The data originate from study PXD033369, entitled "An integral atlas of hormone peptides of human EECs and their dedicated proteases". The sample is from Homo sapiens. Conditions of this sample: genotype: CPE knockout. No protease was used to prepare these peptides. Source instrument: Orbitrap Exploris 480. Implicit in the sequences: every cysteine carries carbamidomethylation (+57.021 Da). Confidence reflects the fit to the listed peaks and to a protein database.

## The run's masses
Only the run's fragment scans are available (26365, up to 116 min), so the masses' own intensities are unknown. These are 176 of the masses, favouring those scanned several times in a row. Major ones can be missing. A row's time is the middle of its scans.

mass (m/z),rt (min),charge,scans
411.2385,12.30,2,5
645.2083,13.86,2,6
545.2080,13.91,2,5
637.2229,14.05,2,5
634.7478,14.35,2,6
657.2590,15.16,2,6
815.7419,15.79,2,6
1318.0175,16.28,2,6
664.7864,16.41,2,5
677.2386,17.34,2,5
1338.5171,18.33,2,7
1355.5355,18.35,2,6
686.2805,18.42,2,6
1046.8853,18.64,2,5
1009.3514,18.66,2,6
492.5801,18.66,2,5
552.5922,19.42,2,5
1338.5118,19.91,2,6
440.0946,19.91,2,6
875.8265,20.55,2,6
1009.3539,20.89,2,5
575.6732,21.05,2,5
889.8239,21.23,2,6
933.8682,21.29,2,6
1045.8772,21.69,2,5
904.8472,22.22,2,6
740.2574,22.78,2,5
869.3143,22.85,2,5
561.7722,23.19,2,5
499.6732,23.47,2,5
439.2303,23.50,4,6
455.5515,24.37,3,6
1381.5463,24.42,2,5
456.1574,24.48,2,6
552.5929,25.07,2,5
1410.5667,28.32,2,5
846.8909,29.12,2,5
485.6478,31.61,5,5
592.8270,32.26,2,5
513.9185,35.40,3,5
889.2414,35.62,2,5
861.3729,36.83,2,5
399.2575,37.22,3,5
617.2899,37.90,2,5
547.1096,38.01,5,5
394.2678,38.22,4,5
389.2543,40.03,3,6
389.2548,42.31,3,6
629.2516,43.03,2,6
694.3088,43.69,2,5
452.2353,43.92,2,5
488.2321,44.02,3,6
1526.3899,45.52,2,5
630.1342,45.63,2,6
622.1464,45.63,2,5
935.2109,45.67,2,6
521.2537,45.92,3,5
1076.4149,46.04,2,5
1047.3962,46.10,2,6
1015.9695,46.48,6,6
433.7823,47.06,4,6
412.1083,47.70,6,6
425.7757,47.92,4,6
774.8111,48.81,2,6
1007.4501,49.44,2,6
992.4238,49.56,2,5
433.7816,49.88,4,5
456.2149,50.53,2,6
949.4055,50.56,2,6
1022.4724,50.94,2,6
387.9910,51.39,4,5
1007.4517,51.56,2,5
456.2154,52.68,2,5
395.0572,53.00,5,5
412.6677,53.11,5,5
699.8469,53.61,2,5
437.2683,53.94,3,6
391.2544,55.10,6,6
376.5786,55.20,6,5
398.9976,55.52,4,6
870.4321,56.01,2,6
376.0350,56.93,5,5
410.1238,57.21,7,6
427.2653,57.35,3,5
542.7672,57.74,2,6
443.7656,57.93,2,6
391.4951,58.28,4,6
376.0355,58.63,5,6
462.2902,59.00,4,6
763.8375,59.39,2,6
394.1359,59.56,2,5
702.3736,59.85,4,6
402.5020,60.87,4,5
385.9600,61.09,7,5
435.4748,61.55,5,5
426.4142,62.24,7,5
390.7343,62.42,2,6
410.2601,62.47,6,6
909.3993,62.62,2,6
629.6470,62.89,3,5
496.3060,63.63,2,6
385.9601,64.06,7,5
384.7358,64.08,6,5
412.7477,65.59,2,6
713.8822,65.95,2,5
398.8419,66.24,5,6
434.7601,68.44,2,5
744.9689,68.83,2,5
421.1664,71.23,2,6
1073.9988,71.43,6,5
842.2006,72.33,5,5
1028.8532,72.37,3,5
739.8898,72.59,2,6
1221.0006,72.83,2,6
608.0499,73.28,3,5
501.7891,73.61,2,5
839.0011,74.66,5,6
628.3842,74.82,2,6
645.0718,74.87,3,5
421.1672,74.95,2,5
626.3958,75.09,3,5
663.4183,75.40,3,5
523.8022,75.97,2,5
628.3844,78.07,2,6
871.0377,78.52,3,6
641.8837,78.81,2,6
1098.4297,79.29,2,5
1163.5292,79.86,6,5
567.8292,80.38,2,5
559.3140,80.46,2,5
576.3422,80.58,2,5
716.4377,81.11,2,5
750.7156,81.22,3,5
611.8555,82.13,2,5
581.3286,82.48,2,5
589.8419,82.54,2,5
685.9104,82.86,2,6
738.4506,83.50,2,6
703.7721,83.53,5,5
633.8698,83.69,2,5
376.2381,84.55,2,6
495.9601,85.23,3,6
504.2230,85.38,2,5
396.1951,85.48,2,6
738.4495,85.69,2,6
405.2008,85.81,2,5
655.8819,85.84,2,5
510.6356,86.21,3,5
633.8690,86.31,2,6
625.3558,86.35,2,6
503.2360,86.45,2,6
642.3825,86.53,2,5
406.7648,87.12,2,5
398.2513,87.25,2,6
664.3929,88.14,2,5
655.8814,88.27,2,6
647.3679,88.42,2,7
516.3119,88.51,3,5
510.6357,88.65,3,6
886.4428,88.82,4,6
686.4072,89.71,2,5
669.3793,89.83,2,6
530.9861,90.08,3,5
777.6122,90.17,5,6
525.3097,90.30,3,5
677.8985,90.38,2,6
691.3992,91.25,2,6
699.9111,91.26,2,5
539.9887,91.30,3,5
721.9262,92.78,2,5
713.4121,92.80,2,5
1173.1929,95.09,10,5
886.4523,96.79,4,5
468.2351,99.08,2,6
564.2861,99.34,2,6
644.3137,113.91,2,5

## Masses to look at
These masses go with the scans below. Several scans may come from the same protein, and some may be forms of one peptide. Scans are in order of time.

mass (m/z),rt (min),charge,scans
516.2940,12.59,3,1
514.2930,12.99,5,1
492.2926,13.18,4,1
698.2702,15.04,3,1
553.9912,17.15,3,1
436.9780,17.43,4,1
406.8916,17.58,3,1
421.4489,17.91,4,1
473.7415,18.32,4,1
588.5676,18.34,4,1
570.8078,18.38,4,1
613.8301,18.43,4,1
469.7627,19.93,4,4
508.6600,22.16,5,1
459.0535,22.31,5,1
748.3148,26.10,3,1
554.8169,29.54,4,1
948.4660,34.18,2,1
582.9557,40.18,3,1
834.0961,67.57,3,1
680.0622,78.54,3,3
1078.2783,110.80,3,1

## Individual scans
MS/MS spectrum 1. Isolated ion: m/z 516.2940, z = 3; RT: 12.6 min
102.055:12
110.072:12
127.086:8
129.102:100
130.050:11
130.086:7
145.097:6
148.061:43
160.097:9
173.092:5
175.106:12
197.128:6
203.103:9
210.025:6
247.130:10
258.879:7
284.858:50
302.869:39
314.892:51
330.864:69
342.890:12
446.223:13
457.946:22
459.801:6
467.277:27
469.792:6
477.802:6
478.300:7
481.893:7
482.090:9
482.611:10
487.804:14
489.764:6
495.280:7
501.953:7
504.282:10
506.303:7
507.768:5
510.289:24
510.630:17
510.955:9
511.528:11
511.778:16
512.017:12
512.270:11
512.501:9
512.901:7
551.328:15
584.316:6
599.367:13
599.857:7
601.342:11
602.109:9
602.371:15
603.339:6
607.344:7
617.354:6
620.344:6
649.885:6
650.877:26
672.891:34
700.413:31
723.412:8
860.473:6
Candidate: TTKDLKEKKEVVE
Reliability: 99%
Source protein: Prothymosin alpha (PTMA, P06454)
Peak assignments: 102.055 is E immonium, 130.050 is y1-H2O, 148.061 is y1, 175.106 is a2, 203.103 is b2, 247.130 is y2, 446.223 is b4, 482.611 is y12³⁺, 510.289 is prec-H2O³⁺, 551.328 is y9²⁺, 601.342 is b10²⁺, 603.339 is y5, 650.877 is b11²⁺, 672.891 is y11²⁺, 700.413 is b12²⁺, 723.412 is y12²⁺, 860.473 is y7

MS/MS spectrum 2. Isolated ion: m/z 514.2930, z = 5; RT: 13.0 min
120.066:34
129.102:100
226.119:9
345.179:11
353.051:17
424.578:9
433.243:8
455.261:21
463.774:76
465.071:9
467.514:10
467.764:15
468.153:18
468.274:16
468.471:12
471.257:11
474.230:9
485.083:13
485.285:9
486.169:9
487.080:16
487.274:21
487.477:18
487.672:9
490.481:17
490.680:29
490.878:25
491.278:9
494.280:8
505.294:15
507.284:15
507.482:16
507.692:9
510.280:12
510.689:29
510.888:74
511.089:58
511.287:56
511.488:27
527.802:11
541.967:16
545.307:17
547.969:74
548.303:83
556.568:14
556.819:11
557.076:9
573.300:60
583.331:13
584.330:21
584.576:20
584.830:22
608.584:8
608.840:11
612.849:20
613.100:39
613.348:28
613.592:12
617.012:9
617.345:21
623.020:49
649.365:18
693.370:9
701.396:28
Candidate: RDTTVKPGAKKDTKDSRPKLPQT
Reliability: 90%
Source protein: Anterior gradient protein 2 homolog (AGR2, O95994)
Peak assignments: 120.066 is y1, 226.119 is internal PGA, 345.179 is y3, 433.243 is b12³⁺, 455.261 is y8-NH3²⁺, 463.774 is y8²⁺, 474.230 is b4, 510.689 is prec-H2O⁵⁺, 510.888 is prec-NH3⁵⁺, 511.089 is prec-NH3⁵⁺ isotope, 511.287 is prec-NH3⁵⁺ 2nd isotope, 511.488 is prec-NH3⁵⁺ 3rd isotope, 527.802 is b10²⁺, 545.307 is a5, 547.969 is b15³⁺, 548.303 is b15³⁺ isotope, 573.300 is b5, 583.331 is b11-NH3²⁺, 623.020 is y17³⁺, 649.365 is b12²⁺, 693.370 is y12²⁺, 701.396 is b6

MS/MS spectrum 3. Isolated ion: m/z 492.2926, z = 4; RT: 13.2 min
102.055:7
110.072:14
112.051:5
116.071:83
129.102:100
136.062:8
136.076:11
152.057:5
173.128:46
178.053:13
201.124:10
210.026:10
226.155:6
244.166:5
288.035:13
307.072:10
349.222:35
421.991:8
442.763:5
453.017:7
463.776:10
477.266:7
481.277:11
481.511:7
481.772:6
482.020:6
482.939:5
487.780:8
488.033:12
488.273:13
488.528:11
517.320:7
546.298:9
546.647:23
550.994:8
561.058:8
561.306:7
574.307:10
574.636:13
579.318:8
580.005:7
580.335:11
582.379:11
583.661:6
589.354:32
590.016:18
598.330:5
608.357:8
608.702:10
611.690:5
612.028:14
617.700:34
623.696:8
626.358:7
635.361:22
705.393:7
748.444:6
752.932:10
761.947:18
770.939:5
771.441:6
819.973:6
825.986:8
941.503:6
Candidate: TVKPGAKKDTKDSRPKLP
Reliability: 90%
Source protein: Anterior gradient protein 2 homolog (AGR2, O95994)
Peak assignments: 116.071 is y1, 173.128 is a2, 201.124 is b2, 349.222 is y6²⁺, 488.033 is prec-NH3⁴⁺, 546.647 is y15³⁺, 580.005 is b16³⁺, 580.335 is b16³⁺ isotope, 589.354 is y16³⁺, 617.700 is b17³⁺, 626.358 is b12-H2O²⁺, 635.361 is b12²⁺, 761.947 is y14-H2O²⁺, 770.939 is y14²⁺, 771.441 is y14²⁺ isotope

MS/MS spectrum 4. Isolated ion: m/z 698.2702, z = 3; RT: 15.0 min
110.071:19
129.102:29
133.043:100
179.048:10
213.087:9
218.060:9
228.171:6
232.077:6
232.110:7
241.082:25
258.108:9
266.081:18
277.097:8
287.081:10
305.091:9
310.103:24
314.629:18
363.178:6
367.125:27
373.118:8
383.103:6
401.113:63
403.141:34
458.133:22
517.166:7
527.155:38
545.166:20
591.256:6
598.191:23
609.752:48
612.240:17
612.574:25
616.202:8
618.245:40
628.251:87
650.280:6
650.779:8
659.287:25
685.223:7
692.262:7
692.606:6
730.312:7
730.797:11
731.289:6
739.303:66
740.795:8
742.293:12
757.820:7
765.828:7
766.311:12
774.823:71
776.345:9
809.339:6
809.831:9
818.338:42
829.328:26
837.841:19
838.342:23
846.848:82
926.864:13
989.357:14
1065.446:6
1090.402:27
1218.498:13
Candidate: (pyro)-QECGSACVKTCSNPQHSC
Reliability: 99%
Source protein: Mucin-6 (MUC6, Q6W4X9)
Peak assignments: 110.071 is H immonium, 133.043 is C(cam) immonium, 179.048 is y1, 213.087 is a2, 218.060 is internal CG, 228.171 is internal VK, 232.077 is internal AC, 241.082 is b2, 266.081 is y2, 287.081 is internal CGS-H2O, 305.091 is internal CGS, 314.629 is y5²⁺, 363.178 is internal PQH, 373.118 is a3, 383.103 is b3-H2O, 401.113 is b3, 403.141 is y3, 458.133 is b4, 527.155 is b5-H2O, 545.166 is b5, 598.191 is b6-H2O, 609.752 is y10²⁺, 616.202 is b6, 618.245 is y16³⁺, 628.251 is y5, 650.280 is y11-H2O²⁺, 650.779 is y11-NH3²⁺, 659.287 is y11²⁺, 692.262 is prec-H2O³⁺, 739.303 is y12²⁺, 742.293 is y6, 766.311 is y13-NH3²⁺, 774.823 is y13²⁺, 809.339 is y14-H2O²⁺, 809.831 is y14-NH3²⁺, 818.338 is y14²⁺, 829.328 is y7, 837.841 is y15-H2O²⁺, 838.342 is y15-NH3²⁺, 846.848 is y15²⁺, 926.864 is y16²⁺, 989.357 is y8, 1090.402 is y9, 1218.498 is y10

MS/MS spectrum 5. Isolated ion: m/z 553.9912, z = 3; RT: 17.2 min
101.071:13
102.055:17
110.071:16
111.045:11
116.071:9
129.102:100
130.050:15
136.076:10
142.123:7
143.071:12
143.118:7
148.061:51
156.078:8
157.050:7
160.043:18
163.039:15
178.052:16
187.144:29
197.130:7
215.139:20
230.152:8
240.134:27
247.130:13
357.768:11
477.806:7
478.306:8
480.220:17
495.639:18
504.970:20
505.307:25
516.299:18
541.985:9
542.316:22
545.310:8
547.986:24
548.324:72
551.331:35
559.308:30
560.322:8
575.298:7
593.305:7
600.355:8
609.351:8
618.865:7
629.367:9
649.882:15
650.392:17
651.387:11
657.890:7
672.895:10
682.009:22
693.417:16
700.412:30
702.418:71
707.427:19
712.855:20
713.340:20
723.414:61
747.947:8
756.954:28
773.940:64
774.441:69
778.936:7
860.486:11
Compared with scan 1, this peptide measures about 113.09 Da heavier. Recurring here: that scan's y1, y2, y7, y9²⁺, y11²⁺ and y12²⁺. Shifted by that mass, divided by the ion's charge: scan 1's b4 to 559.308 (b5 here), b10²⁺ to 657.890 (b11²⁺ here), b11²⁺ to 707.427 (b12²⁺ here), b12²⁺ to 756.954 (b13²⁺ here).
Candidate: ITTKDLKEKKEVVE
Reliability: 99%
Source protein: Prothymosin alpha (PTMA, P06454)
Peak assignments: 102.055 is E immonium, 130.050 is y1-H2O, 148.061 is y1, 187.144 is a2, 197.130 is b2-H2O, 215.139 is b2, 247.130 is y2, 516.299 is y13³⁺, 542.316 is y9-H2O²⁺, 547.986 is prec-H2O³⁺, 548.324 is prec-NH3³⁺, 551.331 is y9²⁺, 559.308 is b5, 657.890 is b11²⁺, 672.895 is y11²⁺, 707.427 is b12²⁺, 723.414 is y12²⁺, 747.947 is b13-H2O²⁺, 756.954 is b13²⁺, 773.940 is y13²⁺, 774.441 is y13²⁺ isotope, 860.486 is y7

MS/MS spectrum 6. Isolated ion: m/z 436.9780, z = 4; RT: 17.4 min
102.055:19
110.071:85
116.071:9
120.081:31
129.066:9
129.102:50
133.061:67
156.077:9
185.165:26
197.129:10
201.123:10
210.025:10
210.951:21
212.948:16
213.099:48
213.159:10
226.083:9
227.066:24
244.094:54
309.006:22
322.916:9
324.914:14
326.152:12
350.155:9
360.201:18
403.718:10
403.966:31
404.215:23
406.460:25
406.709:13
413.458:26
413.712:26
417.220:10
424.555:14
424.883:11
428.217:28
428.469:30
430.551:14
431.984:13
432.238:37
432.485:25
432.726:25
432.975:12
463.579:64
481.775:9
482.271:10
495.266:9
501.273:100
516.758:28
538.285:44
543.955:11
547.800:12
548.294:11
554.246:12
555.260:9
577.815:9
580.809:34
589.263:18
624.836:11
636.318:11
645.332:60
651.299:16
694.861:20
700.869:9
Candidate: DQIVEKGRPAPGFHHG
Reliability: 99%
Source protein: Far upstream element-binding protein 1 (FUBP1, Q96AE4)
Peak assignments: 102.055 is E immonium, 110.071 is H immonium, 120.081 is F immonium, 185.165 is internal IV-CO, 213.099 is y2, 213.159 is internal IV, 226.083 is b2-H2O, 227.066 is b2-NH3, 244.094 is b2, 326.152 is y6²⁺, 350.155 is y3, 430.551 is y12³⁺, 432.726 is prec-NH3⁴⁺, 432.975 is prec-NH3⁴⁺ isotope, 463.579 is y13³⁺, 501.273 is y14³⁺, 516.758 is y10²⁺, 543.955 is y15³⁺, 547.800 is b10²⁺, 554.246 is y5, 580.809 is y11²⁺, 624.836 is b12²⁺, 636.318 is y12-H2O²⁺, 645.332 is y12²⁺, 651.299 is y6, 694.861 is y13²⁺

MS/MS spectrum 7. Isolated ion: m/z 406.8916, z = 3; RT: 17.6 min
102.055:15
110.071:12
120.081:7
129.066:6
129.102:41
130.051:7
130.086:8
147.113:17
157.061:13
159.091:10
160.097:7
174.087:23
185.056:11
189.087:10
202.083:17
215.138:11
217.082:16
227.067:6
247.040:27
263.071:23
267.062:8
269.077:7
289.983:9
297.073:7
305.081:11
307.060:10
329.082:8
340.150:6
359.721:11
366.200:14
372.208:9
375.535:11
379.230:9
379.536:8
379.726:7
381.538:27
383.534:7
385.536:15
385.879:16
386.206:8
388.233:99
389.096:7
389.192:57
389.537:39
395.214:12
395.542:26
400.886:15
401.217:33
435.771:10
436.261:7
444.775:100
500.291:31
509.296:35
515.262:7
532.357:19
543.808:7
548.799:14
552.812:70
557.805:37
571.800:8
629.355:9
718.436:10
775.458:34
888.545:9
Candidate: NSELGWTRKK
Reliability: 99%
Source protein: Pappalysin-2 (PAPPA2, Q9BXP8)
Peak assignments: 102.055 is E immonium, 129.102 is y1-H2O, 130.086 is y1-NH3, 147.113 is y1, 159.091 is W immonium, 174.087 is a2, 185.056 is b2-NH3, 189.087 is internal SE-CO, 202.083 is b2, 217.082 is internal SE, 359.721 is y5²⁺, 379.230 is y6-H2O²⁺, 388.233 is y6²⁺, 400.886 is prec-H2O³⁺, 401.217 is prec-NH3³⁺, 435.771 is y7-H2O²⁺, 436.261 is y7-NH3²⁺, 444.775 is y7²⁺, 500.291 is y8-H2O²⁺, 509.296 is y8²⁺, 532.357 is y4, 543.808 is y9-H2O²⁺, 552.812 is y9²⁺, 718.436 is y5, 775.458 is y6, 888.545 is y7

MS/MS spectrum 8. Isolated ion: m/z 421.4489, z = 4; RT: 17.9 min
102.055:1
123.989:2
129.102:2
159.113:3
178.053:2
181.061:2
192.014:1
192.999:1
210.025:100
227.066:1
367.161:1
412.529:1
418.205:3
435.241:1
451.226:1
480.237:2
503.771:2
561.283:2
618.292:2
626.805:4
Candidate: EDSVMDHHFRKPAN
Reliability: 90%
Source protein: SERPINE1 mRNA-binding protein 1 (SERBP1, Q8NC51)
Peak assignments: 102.055 is a1, 227.066 is b2-H2O, 418.205 is y10³⁺, 435.241 is y7²⁺, 451.226 is y11³⁺, 480.237 is y12³⁺, 503.771 is y8²⁺, 561.283 is y9²⁺, 618.292 is y10-NH3²⁺, 626.805 is y10²⁺

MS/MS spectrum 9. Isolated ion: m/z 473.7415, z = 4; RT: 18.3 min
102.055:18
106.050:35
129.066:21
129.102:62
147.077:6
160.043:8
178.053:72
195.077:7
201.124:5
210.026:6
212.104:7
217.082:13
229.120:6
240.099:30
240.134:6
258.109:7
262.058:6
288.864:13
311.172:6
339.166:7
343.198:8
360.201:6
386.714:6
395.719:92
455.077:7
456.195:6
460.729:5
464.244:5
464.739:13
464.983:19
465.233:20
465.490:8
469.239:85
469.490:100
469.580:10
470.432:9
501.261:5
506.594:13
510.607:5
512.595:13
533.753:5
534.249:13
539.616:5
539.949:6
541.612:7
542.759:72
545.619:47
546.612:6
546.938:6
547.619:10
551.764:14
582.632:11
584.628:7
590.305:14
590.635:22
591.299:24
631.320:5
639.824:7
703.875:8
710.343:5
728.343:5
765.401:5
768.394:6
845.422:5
Candidate: EQVEKNMKDAKDKLES
Reliability: 99%
Source protein: Splicing factor, proline- and glutamine-rich (SFPQ, P23246)
Peak assignments: 102.055 is a1, 106.050 is y1, 201.124 is internal VE-CO, 217.082 is y2-H2O, 229.120 is internal VE, 240.099 is b2-H2O, 258.109 is b2, 339.166 is b3-H2O, 360.201 is y6²⁺, 386.714 is y7-H2O²⁺, 395.719 is y7²⁺, 469.239 is prec-H2O⁴⁺, 469.490 is prec-NH3⁴⁺, 469.580 is y12³⁺, 512.595 is y13³⁺, 542.759 is b9-H2O²⁺, 545.619 is y14³⁺, 551.764 is b9²⁺, 591.299 is y5, 631.320 is prec³⁺, 639.824 is y11²⁺, 703.875 is y12²⁺, 710.343 is b6-H2O, 768.394 is y13²⁺

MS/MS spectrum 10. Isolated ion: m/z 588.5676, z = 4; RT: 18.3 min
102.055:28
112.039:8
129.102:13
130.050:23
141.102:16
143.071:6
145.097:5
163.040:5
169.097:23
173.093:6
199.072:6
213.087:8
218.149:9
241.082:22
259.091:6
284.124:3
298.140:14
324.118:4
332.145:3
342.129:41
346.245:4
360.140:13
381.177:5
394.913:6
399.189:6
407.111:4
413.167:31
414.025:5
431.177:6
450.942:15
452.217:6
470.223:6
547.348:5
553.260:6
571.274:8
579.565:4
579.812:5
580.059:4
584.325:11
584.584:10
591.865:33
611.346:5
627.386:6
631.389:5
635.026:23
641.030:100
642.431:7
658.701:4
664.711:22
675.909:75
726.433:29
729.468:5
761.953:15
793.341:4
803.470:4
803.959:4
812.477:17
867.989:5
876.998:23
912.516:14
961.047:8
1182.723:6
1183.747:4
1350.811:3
Candidate: (ac)-SETAPAETATPAPVEKSPAKKKA
Reliability: 99%
Source protein: Histone H1.5 (H1-5, P16401)
Peak assignments: 102.055 is a1, 130.050 is b1, 141.102 is internal AP-CO, 145.097 is internal TA-CO, 169.097 is internal AP, 173.093 is internal TA, 218.149 is y2, 241.082 is b2-H2O, 259.091 is b2, 298.140 is internal PAE, 332.145 is a3, 342.129 is b3-H2O, 346.245 is y3, 360.140 is b3, 394.913 is y11³⁺, 399.189 is internal ETAP, 413.167 is b4-H2O, 431.177 is b4, 450.942 is y13³⁺, 470.223 is internal PAETA, 571.274 is internal PAETAT, 591.865 is y11²⁺, 627.386 is y12²⁺, 641.030 is y19³⁺, 642.431 is y6, 664.711 is y20³⁺, 675.909 is y13²⁺, 726.433 is y14²⁺, 729.468 is y7, 761.953 is y15²⁺, 803.470 is y16-H2O²⁺, 803.959 is y16-NH3²⁺, 812.477 is y16²⁺, 867.989 is y17-H2O²⁺, 876.998 is y17²⁺, 912.516 is y18²⁺, 961.047 is y19²⁺, 1182.723 is y11, 1350.811 is y13

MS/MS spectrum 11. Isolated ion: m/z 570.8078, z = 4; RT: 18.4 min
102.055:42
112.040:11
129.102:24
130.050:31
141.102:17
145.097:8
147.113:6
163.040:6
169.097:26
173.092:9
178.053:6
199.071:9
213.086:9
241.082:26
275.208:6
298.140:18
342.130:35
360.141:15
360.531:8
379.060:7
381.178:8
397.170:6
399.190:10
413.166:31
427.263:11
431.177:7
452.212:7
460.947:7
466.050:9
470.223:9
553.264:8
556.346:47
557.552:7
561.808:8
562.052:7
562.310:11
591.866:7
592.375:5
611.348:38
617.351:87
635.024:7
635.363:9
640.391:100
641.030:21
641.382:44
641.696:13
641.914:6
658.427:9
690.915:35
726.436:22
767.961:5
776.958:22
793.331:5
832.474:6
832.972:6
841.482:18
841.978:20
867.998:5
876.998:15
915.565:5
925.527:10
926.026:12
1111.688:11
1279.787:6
Compared with scan 10, this peptide measures about 71.04 Da lighter. Shared peaks include scan 10's b1, b3 and b4. Moved by the same mass, divided by the ion's charge: scan 10's y2 to 147.113 (y1 here), y3 to 275.208 (y2 here), y7 to 658.427 (y6 here), y11 to 1111.688 (y10 here), y11²⁺ to 556.346 (y10²⁺ here).
Candidate: (ac)-SETAPAETATPAPVEKSPAKKK
Reliability: 99%
Source protein: Histone H1.5 (H1-5, P16401)
Peak assignments: 102.055 is a1, 129.102 is y1-H2O, 130.050 is b1, 141.102 is internal AP-CO, 145.097 is internal TA-CO, 147.113 is y1, 169.097 is internal AP, 173.092 is internal TA, 241.082 is b2-H2O, 275.208 is y2, 298.140 is internal PAE, 342.130 is b3-H2O, 360.141 is b3, 399.190 is internal ETAP, 413.166 is b4-H2O, 427.263 is y12³⁺, 431.177 is b4, 460.947 is y13³⁺, 470.223 is internal PAETA, 556.346 is y10²⁺, 591.866 is y11²⁺, 617.351 is y18³⁺, 640.391 is y12²⁺, 641.030 is y19³⁺, 658.427 is y6, 690.915 is y13²⁺, 726.436 is y14²⁺, 767.961 is y15-H2O²⁺, 776.958 is y15²⁺, 832.474 is y16-H2O²⁺, 832.972 is y16-NH3²⁺, 841.482 is y16²⁺, 841.978 is y16²⁺ isotope, 867.998 is y17-H2O²⁺, 876.998 is y17²⁺, 915.565 is y8, 925.527 is y18²⁺, 926.026 is y18²⁺ isotope, 1111.688 is y10, 1279.787 is y12

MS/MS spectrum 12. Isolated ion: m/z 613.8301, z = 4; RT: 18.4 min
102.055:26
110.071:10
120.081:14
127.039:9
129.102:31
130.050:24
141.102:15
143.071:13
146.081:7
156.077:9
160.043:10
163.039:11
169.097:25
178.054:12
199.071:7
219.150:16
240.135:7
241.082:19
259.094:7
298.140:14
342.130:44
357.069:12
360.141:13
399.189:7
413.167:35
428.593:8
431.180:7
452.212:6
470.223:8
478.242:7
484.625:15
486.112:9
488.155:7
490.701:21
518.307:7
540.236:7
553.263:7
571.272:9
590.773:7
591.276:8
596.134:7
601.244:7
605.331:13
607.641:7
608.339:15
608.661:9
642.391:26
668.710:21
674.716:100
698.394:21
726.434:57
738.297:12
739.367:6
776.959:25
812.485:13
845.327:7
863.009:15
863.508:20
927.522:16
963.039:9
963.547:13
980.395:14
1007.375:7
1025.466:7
Relative to scan 10, the neutral mass is about 101.05 Da heavier. Shared peaks include that scan's b1, b2, b3 and b4. Shifted by that mass, divided by the ion's charge: scan 10's y11²⁺ to 642.391 (y12²⁺ here), y11³⁺ to 428.593 (y12³⁺ here), y13²⁺ to 726.434 (y14²⁺ here), y13³⁺ to 484.625 (y14³⁺ here), y14²⁺ to 776.959 (y15²⁺ here).
Candidate: (ac)-SETAPAETATPAPVEKSPAKKKAT
Reliability: 90%
Source protein: Histone H1.5 (H1-5, P16401)
Peak assignments: 102.055 is a1, 130.050 is b1, 141.102 is internal AP-CO, 169.097 is internal AP, 240.135 is internal APA, 241.082 is b2-H2O, 259.094 is b2, 298.140 is internal PAE, 342.130 is b3-H2O, 360.141 is b3, 399.189 is internal ETAP, 413.167 is b4-H2O, 428.593 is y12³⁺, 431.180 is b4, 470.223 is internal PAETA, 484.625 is y14³⁺, 518.307 is y15³⁺, 571.272 is internal PAETAT, 642.391 is y12²⁺, 674.716 is y20³⁺, 698.394 is y21³⁺, 726.434 is y14²⁺, 776.959 is y15²⁺, 812.485 is y16²⁺, 863.009 is y17²⁺, 863.508 is y17²⁺ isotope, 927.522 is y18²⁺, 963.039 is y19²⁺, 963.547 is y19²⁺ isotope

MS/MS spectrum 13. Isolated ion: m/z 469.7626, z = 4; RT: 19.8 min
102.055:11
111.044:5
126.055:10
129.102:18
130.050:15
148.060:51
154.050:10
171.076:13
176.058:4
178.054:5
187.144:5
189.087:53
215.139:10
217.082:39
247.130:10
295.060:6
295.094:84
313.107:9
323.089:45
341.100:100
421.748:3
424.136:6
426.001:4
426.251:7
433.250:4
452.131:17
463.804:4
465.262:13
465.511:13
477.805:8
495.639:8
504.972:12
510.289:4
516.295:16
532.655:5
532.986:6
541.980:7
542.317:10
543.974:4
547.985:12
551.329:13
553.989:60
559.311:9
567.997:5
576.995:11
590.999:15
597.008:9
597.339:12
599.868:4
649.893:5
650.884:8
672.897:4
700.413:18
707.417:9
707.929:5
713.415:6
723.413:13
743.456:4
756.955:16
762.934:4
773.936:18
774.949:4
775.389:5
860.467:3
Relative to scan 5, the neutral mass is about 216.07 Da heavier. Recurring here: scan 5's y1, y2, y7, y9²⁺, y11²⁺, y12²⁺, y13²⁺ and y13³⁺. Shifted by that mass: that scan's b5 to 775.389 (b7 here).
Candidate: SEITTKDLKEKKEVVE
Reliability: 99%
Source protein: Prothymosin alpha (PTMA, P06454)
Peak assignments: 102.055 is E immonium, 130.050 is y1-H2O, 148.060 is y1, 189.087 is a2, 217.082 is b2, 247.130 is y2, 465.262 is prec-H2O⁴⁺, 465.511 is prec-NH3⁴⁺, 516.295 is y13³⁺, 542.317 is y9-H2O²⁺, 543.974 is b14³⁺, 551.329 is y9²⁺, 553.989 is y14³⁺, 576.995 is b15³⁺, 597.008 is y15³⁺, 597.339 is y15³⁺ isotope, 672.897 is y11²⁺, 713.415 is y6-H2O, 723.413 is y12²⁺, 773.936 is y13²⁺, 775.389 is b7, 860.467 is y7

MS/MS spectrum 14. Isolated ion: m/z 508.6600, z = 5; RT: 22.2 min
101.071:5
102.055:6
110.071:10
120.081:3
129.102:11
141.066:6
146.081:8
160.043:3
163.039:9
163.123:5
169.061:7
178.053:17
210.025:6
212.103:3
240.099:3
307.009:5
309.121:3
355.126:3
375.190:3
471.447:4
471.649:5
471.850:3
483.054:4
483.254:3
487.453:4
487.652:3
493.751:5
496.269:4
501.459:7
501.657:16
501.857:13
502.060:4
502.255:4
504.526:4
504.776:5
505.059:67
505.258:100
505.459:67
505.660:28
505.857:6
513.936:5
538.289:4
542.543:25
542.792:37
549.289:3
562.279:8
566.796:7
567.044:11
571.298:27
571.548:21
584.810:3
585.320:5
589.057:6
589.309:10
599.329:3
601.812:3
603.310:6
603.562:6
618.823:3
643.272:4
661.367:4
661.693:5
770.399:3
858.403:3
Candidate: EGADGQWKKGFVLHKSKSEEAHA
Reliability: 90%
Source protein: SERPINE1 mRNA-binding protein 1 (SERBP1, Q8NC51)
Peak assignments: 101.071 is Q immonium, 102.055 is a1, 110.071 is H immonium, 120.081 is F immonium, 169.061 is b2-H2O, 240.099 is b3-H2O, 355.126 is b4-H2O, 375.190 is y10³⁺, 471.447 is y21⁵⁺, 471.649 is y21⁵⁺ isotope, 471.850 is y21⁵⁺ 2nd isotope, 493.751 is y9²⁺, 505.059 is prec-H2O⁵⁺, 505.258 is prec-NH3⁵⁺, 505.459 is prec-NH3⁵⁺ isotope, 505.660 is prec-NH3⁵⁺ 2nd isotope, 505.857 is prec-NH3⁵⁺ 3rd isotope, 513.936 is y14³⁺, 562.279 is y10²⁺, 599.329 is y16³⁺, 618.823 is y11²⁺, 643.272 is y6, 661.367 is y17³⁺, 770.399 is y14²⁺, 858.403 is y8

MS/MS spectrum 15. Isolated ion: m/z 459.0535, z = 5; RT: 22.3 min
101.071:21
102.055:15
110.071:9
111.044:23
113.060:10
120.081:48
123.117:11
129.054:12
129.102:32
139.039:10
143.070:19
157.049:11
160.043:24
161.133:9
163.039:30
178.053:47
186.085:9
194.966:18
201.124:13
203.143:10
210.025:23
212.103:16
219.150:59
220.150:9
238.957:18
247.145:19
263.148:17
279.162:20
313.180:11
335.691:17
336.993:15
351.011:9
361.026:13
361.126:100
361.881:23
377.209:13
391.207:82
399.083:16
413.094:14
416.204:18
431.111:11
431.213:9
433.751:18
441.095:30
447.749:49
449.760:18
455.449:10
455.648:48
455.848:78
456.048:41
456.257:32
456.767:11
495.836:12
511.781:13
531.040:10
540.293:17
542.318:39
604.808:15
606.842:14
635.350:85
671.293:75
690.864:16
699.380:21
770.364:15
Candidate: RRPDQQLQGEGKIIDRRPE
Reliability: 90%
Source protein: SERPINE1 mRNA-binding protein 1 (SERBP1, Q8NC51)
Peak assignments: 101.071 is Q immonium, 102.055 is E immonium, 263.148 is b4²⁺, 279.162 is y4²⁺, 361.881 is y9³⁺, 391.207 is b6²⁺, 447.749 is b7²⁺, 449.760 is y7²⁺, 455.449 is prec-H2O⁵⁺, 455.648 is prec-NH3⁵⁺, 455.848 is prec-NH3⁵⁺ isotope, 456.048 is prec-NH3⁵⁺ 2nd isotope, 511.781 is b8²⁺, 540.293 is b9²⁺, 542.318 is y9²⁺, 604.808 is b10²⁺, 606.842 is y10²⁺, 635.350 is y11²⁺, 690.864 is y12-NH3²⁺, 699.380 is y12²⁺

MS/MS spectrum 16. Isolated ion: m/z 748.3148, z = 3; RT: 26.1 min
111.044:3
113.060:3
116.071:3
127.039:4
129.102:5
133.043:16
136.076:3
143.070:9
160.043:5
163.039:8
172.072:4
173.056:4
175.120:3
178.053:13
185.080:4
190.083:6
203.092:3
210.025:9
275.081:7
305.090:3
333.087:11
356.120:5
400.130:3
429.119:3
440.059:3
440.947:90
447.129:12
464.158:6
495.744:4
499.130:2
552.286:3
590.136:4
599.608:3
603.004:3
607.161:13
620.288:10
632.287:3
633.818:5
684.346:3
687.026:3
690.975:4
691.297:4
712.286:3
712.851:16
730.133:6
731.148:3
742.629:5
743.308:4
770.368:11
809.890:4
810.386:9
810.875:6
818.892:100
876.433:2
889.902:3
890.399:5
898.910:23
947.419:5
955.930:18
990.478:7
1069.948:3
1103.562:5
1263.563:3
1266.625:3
Candidate: DGCNCPDGTYLNQKGECVR
Reliability: 99%
Source protein: Mucin-6 (MUC6, Q6W4X9)
Peak assignments: 133.043 is C(cam) immonium, 136.076 is Y immonium, 173.056 is b2, 175.120 is y1, 275.081 is internal CN, 305.090 is a3, 333.087 is b3, 429.119 is b4-H2O, 447.129 is b4, 495.744 is y8²⁺, 552.286 is y9²⁺, 590.136 is b5-NH3, 607.161 is b5, 620.288 is y5, 633.818 is y10²⁺, 684.346 is y11²⁺, 712.851 is y12²⁺, 742.629 is prec-NH3³⁺, 770.368 is y13²⁺, 809.890 is y14-H2O²⁺, 810.386 is y14-NH3²⁺, 818.892 is y14²⁺, 876.433 is y7, 889.902 is y15-H2O²⁺, 890.399 is y15-NH3²⁺, 898.910 is y15²⁺, 947.419 is y16-NH3²⁺, 955.930 is y16²⁺, 990.478 is y8, 1103.562 is y9, 1266.625 is y10

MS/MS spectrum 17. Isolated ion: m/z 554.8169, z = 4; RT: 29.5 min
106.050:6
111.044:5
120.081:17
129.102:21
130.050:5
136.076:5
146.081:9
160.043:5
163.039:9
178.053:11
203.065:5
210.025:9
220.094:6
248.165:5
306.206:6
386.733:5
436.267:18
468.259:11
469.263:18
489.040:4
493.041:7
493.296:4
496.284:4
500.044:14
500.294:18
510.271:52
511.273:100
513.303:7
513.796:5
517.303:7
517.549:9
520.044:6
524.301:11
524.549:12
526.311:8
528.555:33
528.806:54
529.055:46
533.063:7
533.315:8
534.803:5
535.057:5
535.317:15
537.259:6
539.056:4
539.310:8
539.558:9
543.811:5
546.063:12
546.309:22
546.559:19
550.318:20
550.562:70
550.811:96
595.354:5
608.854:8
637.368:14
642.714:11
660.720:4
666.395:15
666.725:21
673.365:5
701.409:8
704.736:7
Candidate: RRFVNVVPTFGKKKGPNANS
Reliability: 90%
Source protein: Ubiquitin-like FUBI-ribosomal protein eS30 fusion protein (FAU, P62861)
Peak assignments: 106.050 is y1, 120.081 is F immonium, 203.065 is y2-NH3, 220.094 is y2, 386.733 is b6²⁺, 436.267 is b7²⁺, 526.311 is b9-H2O²⁺, 535.317 is b9²⁺, 550.318 is prec-H2O⁴⁺, 550.562 is prec-NH3⁴⁺, 550.811 is prec-NH3⁴⁺ isotope, 608.854 is b10²⁺, 637.368 is b11²⁺, 642.714 is b17³⁺, 666.395 is b18³⁺, 666.725 is b18³⁺ isotope, 673.365 is y13²⁺, 701.409 is b12²⁺

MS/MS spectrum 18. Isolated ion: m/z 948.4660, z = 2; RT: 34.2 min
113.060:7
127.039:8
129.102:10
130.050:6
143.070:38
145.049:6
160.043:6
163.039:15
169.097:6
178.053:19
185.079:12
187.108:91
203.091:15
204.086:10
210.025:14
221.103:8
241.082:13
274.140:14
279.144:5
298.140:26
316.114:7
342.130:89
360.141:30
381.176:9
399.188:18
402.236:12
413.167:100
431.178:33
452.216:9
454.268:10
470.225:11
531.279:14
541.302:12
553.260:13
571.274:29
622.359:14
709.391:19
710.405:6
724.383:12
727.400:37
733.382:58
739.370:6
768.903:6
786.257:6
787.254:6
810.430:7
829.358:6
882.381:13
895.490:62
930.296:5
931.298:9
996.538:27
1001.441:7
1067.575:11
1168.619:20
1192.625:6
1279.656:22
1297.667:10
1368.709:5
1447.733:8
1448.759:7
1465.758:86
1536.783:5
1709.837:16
Relative to scan 11, this peptide measures about 384.28 Da lighter. The peaks in common include scan 11's b1, b3 and b4. Shifted by that mass, divided by the ion's charge: scan 11's y6 to 274.140 (y3 here), y8 to 531.279 (y5 here), y10 to 727.400 (y7 here), y12 to 895.490 (y9 here), y18²⁺ to 733.382 (y15²⁺ here).
Candidate: (ac)-SETAPAETATPAPVEKSPA
Reliability: 99%
Source protein: Histone H1.5 (H1-5, P16401)
Peak assignments: 130.050 is b1, 169.097 is y2-H2O, 187.108 is y2, 241.082 is b2-H2O, 274.140 is y3, 298.140 is internal PAE, 342.130 is b3-H2O, 360.141 is b3, 399.188 is internal ETAP, 402.236 is y4, 413.167 is b4-H2O, 431.178 is b4, 454.268 is internal PVEK, 470.225 is internal PAETA, 531.279 is y5, 541.302 is internal PVEKS, 571.274 is internal PAETAT, 622.359 is internal PAPVEK, 709.391 is y7-H2O, 724.383 is y15-H2O²⁺, 727.400 is y7, 733.382 is y15²⁺, 768.903 is y16²⁺, 829.358 is b8, 882.381 is b9-H2O, 895.490 is y9, 996.538 is y10, 1001.441 is b10, 1067.575 is y11, 1168.619 is y12, 1279.656 is y13-H2O, 1297.667 is y13, 1368.709 is y14, 1447.733 is y15-H2O, 1465.758 is y15, 1536.783 is y16, 1709.837 is b17

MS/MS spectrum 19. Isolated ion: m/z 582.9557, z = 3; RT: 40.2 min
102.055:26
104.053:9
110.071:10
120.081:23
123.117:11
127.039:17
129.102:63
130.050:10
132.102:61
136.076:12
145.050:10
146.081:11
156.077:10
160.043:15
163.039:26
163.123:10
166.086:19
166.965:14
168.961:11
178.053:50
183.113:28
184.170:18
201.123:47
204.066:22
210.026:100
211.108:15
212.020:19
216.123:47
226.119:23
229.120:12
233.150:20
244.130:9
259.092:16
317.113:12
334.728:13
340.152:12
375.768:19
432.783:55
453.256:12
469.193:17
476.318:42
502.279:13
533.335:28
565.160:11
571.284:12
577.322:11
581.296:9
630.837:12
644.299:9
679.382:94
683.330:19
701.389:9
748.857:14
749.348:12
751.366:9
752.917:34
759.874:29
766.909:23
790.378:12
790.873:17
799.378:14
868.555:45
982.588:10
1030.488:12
Candidate: EVEEVKEEGPKEMTL
Reliability: 90%
Source protein: SERPINE1 mRNA-binding protein 1 (SERBP1, Q8NC51)
Peak assignments: 102.055 is a1, 104.053 is M immonium, 132.102 is y1, 201.123 is a2, 211.108 is b2-H2O, 229.120 is b2, 233.150 is y2, 340.152 is b3-H2O, 469.193 is b4-H2O, 581.296 is y10²⁺, 630.837 is y11²⁺, 683.330 is b12-H2O²⁺, 748.857 is b13-H2O²⁺, 749.348 is b13-NH3²⁺, 751.366 is y13-NH3²⁺, 759.874 is y13²⁺, 799.378 is b14-H2O²⁺

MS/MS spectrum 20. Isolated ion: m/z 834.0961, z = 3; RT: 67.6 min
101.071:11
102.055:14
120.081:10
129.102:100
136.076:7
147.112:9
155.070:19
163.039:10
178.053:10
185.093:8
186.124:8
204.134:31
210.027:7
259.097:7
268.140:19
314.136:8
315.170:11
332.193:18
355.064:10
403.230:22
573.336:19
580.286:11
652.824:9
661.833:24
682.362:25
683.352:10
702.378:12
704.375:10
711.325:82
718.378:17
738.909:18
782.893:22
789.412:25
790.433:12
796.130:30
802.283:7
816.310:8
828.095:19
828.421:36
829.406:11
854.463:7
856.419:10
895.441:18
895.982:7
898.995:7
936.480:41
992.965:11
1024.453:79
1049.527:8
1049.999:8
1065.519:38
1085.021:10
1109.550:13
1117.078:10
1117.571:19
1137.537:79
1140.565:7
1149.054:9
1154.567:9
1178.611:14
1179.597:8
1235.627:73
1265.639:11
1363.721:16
Candidate: (pyro)-QRPSGAMPSEIKGLEFSEGLAQGK
Reliability: 90%
Source protein: Noggin (NOG, Q13253)
Peak assignments: 101.071 is Q immonium, 102.055 is E immonium, 120.081 is F immonium, 129.102 is y1-H2O, 147.112 is y1, 185.093 is internal PS, 186.124 is y2-H2O, 204.134 is y2, 268.140 is b2, 314.136 is internal PSE, 315.170 is y3-NH3, 332.193 is y3, 403.230 is y4, 573.336 is y6, 580.286 is b6, 652.824 is b13-H2O²⁺, 661.833 is b13²⁺, 682.362 is y13²⁺, 702.378 is y7, 711.325 is b7, 718.378 is b14²⁺, 738.909 is y14²⁺, 782.893 is b15²⁺, 789.412 is y8, 828.095 is prec-H2O³⁺, 828.421 is prec-NH3³⁺, 856.419 is b16²⁺, 936.480 is y9, 992.965 is b19²⁺, 1024.453 is b10, 1049.527 is b20²⁺, 1065.519 is y10, 1085.021 is b21²⁺, 1117.078 is y22²⁺, 1117.571 is y22²⁺ isotope, 1137.537 is b11, 1140.565 is b22-NH3²⁺, 1149.054 is b22²⁺, 1178.611 is y11, 1235.627 is y12, 1265.639 is b12, 1363.721 is y13

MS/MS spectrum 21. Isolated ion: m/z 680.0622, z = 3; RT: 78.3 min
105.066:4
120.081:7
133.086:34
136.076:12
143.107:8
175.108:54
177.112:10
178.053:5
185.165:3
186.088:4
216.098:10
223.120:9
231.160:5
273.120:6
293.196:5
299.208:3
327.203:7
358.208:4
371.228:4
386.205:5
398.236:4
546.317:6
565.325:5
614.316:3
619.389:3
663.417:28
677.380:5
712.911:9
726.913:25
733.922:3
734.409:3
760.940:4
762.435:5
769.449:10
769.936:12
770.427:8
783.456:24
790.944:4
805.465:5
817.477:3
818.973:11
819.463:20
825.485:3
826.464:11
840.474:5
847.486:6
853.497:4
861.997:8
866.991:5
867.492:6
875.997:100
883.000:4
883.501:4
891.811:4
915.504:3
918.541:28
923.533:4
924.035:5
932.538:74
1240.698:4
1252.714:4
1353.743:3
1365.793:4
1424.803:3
Candidate: SQGLLDRKEVLGGVIAGGLVG
Reliability: 99%
Source protein: Syndecan-1 (SDC1, P18827)
Peak assignments: 175.108 is y2, 186.088 is internal QG, 216.098 is b2, 273.120 is b3, 327.203 is y4-H2O, 358.208 is a4, 386.205 is b4, 614.316 is b6, 677.380 is b13²⁺, 726.913 is b14²⁺, 783.456 is b15²⁺, 818.973 is b16²⁺, 847.486 is b17²⁺, 866.991 is b18-H2O²⁺, 867.492 is b18-H2O²⁺ isotope, 875.997 is b18²⁺, 923.533 is b19-H2O²⁺, 924.035 is b19-H2O²⁺ isotope, 932.538 is b19²⁺, 1353.743 is b13

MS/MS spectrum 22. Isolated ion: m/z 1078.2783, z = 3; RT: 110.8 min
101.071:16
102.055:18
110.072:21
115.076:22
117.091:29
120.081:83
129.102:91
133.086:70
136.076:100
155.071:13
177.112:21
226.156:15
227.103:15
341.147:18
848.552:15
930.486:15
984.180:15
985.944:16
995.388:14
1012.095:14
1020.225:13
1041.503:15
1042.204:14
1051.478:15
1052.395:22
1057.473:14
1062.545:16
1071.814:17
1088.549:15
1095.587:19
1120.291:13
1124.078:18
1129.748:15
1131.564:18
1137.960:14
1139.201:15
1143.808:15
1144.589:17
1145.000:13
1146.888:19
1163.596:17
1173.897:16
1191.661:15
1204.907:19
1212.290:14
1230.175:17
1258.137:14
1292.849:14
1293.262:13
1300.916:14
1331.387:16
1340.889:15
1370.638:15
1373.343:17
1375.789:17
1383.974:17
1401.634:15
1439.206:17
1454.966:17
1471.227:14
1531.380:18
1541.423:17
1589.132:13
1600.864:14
Candidate: no peptide assigned

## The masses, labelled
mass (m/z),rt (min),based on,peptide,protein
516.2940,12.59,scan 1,TTKDLKEKKEVVE,PTMA
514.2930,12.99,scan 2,RDTTVKPGAKKDTKDSRPKLPQT,AGR2
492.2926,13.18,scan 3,TVKPGAKKDTKDSRPKLP,AGR2
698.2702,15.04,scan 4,(pyro)-QECGSACVKTCSNPQHSC,MUC6
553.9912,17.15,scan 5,ITTKDLKEKKEVVE,PTMA
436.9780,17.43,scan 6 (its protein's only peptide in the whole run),DQIVEKGRPAPGFHHG,FUBP1 (rests on one peptide)
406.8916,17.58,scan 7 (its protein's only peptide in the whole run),NSELGWTRKK,PAPPA2 (rests on one peptide)
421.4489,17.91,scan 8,EDSVMDHHFRKPAN,SERBP1
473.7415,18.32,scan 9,EQVEKNMKDAKDKLES,SFPQ
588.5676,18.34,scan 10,(ac)-SETAPAETATPAPVEKSPAKKKA,H1-5
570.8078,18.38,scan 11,(ac)-SETAPAETATPAPVEKSPAKKK,H1-5
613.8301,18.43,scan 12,(ac)-SETAPAETATPAPVEKSPAKKKAT,H1-5
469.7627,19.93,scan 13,SEITTKDLKEKKEVVE,PTMA
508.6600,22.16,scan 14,EGADGQWKKGFVLHKSKSEEAHA,SERBP1
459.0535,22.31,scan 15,RRPDQQLQGEGKIIDRRPE,SERBP1
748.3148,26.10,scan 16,DGCNCPDGTYLNQKGECVR,MUC6
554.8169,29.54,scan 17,RRFVNVVPTFGKKKGPNANS,FAU
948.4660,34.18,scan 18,(ac)-SETAPAETATPAPVEKSPA,H1-5
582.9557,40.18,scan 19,EVEEVKEEGPKEMTL,SERBP1
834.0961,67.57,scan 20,(pyro)-QRPSGAMPSEIKGLEFSEGLAQGK,NOG
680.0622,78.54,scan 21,SQGLLDRKEVLGGVIAGGLVG,SDC1
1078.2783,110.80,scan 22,unknown,-

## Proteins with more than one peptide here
- Scans 1, 5 and 13: 3 peptides of Prothymosin alpha (PTMA, P06454). These scans cover residues 10-25 of its 111 residues.
- Scans 2 and 3: 2 peptides of Anterior gradient protein 2 homolog (AGR2, O95994). These scans cover residues 21-43 of its 175 residues.
- Scans 4 and 16: 2 peptides of Mucin-6 (MUC6, Q6W4X9). These scans cover residues 309-326 and 699-717 of its 2439 residues.
- Scans 8, 14, 15 and 19: 4 peptides of SERPINE1 mRNA-binding protein 1 (SERBP1, Q8NC51). These scans cover residues 111-129, 276-290 and 313-349 of its 408 residues.
- Scans 10, 11, 12 and 18: 4 peptides of Histone H1.5 (H1-5, P16401). These scans cover residues 2-25 of its 226 residues.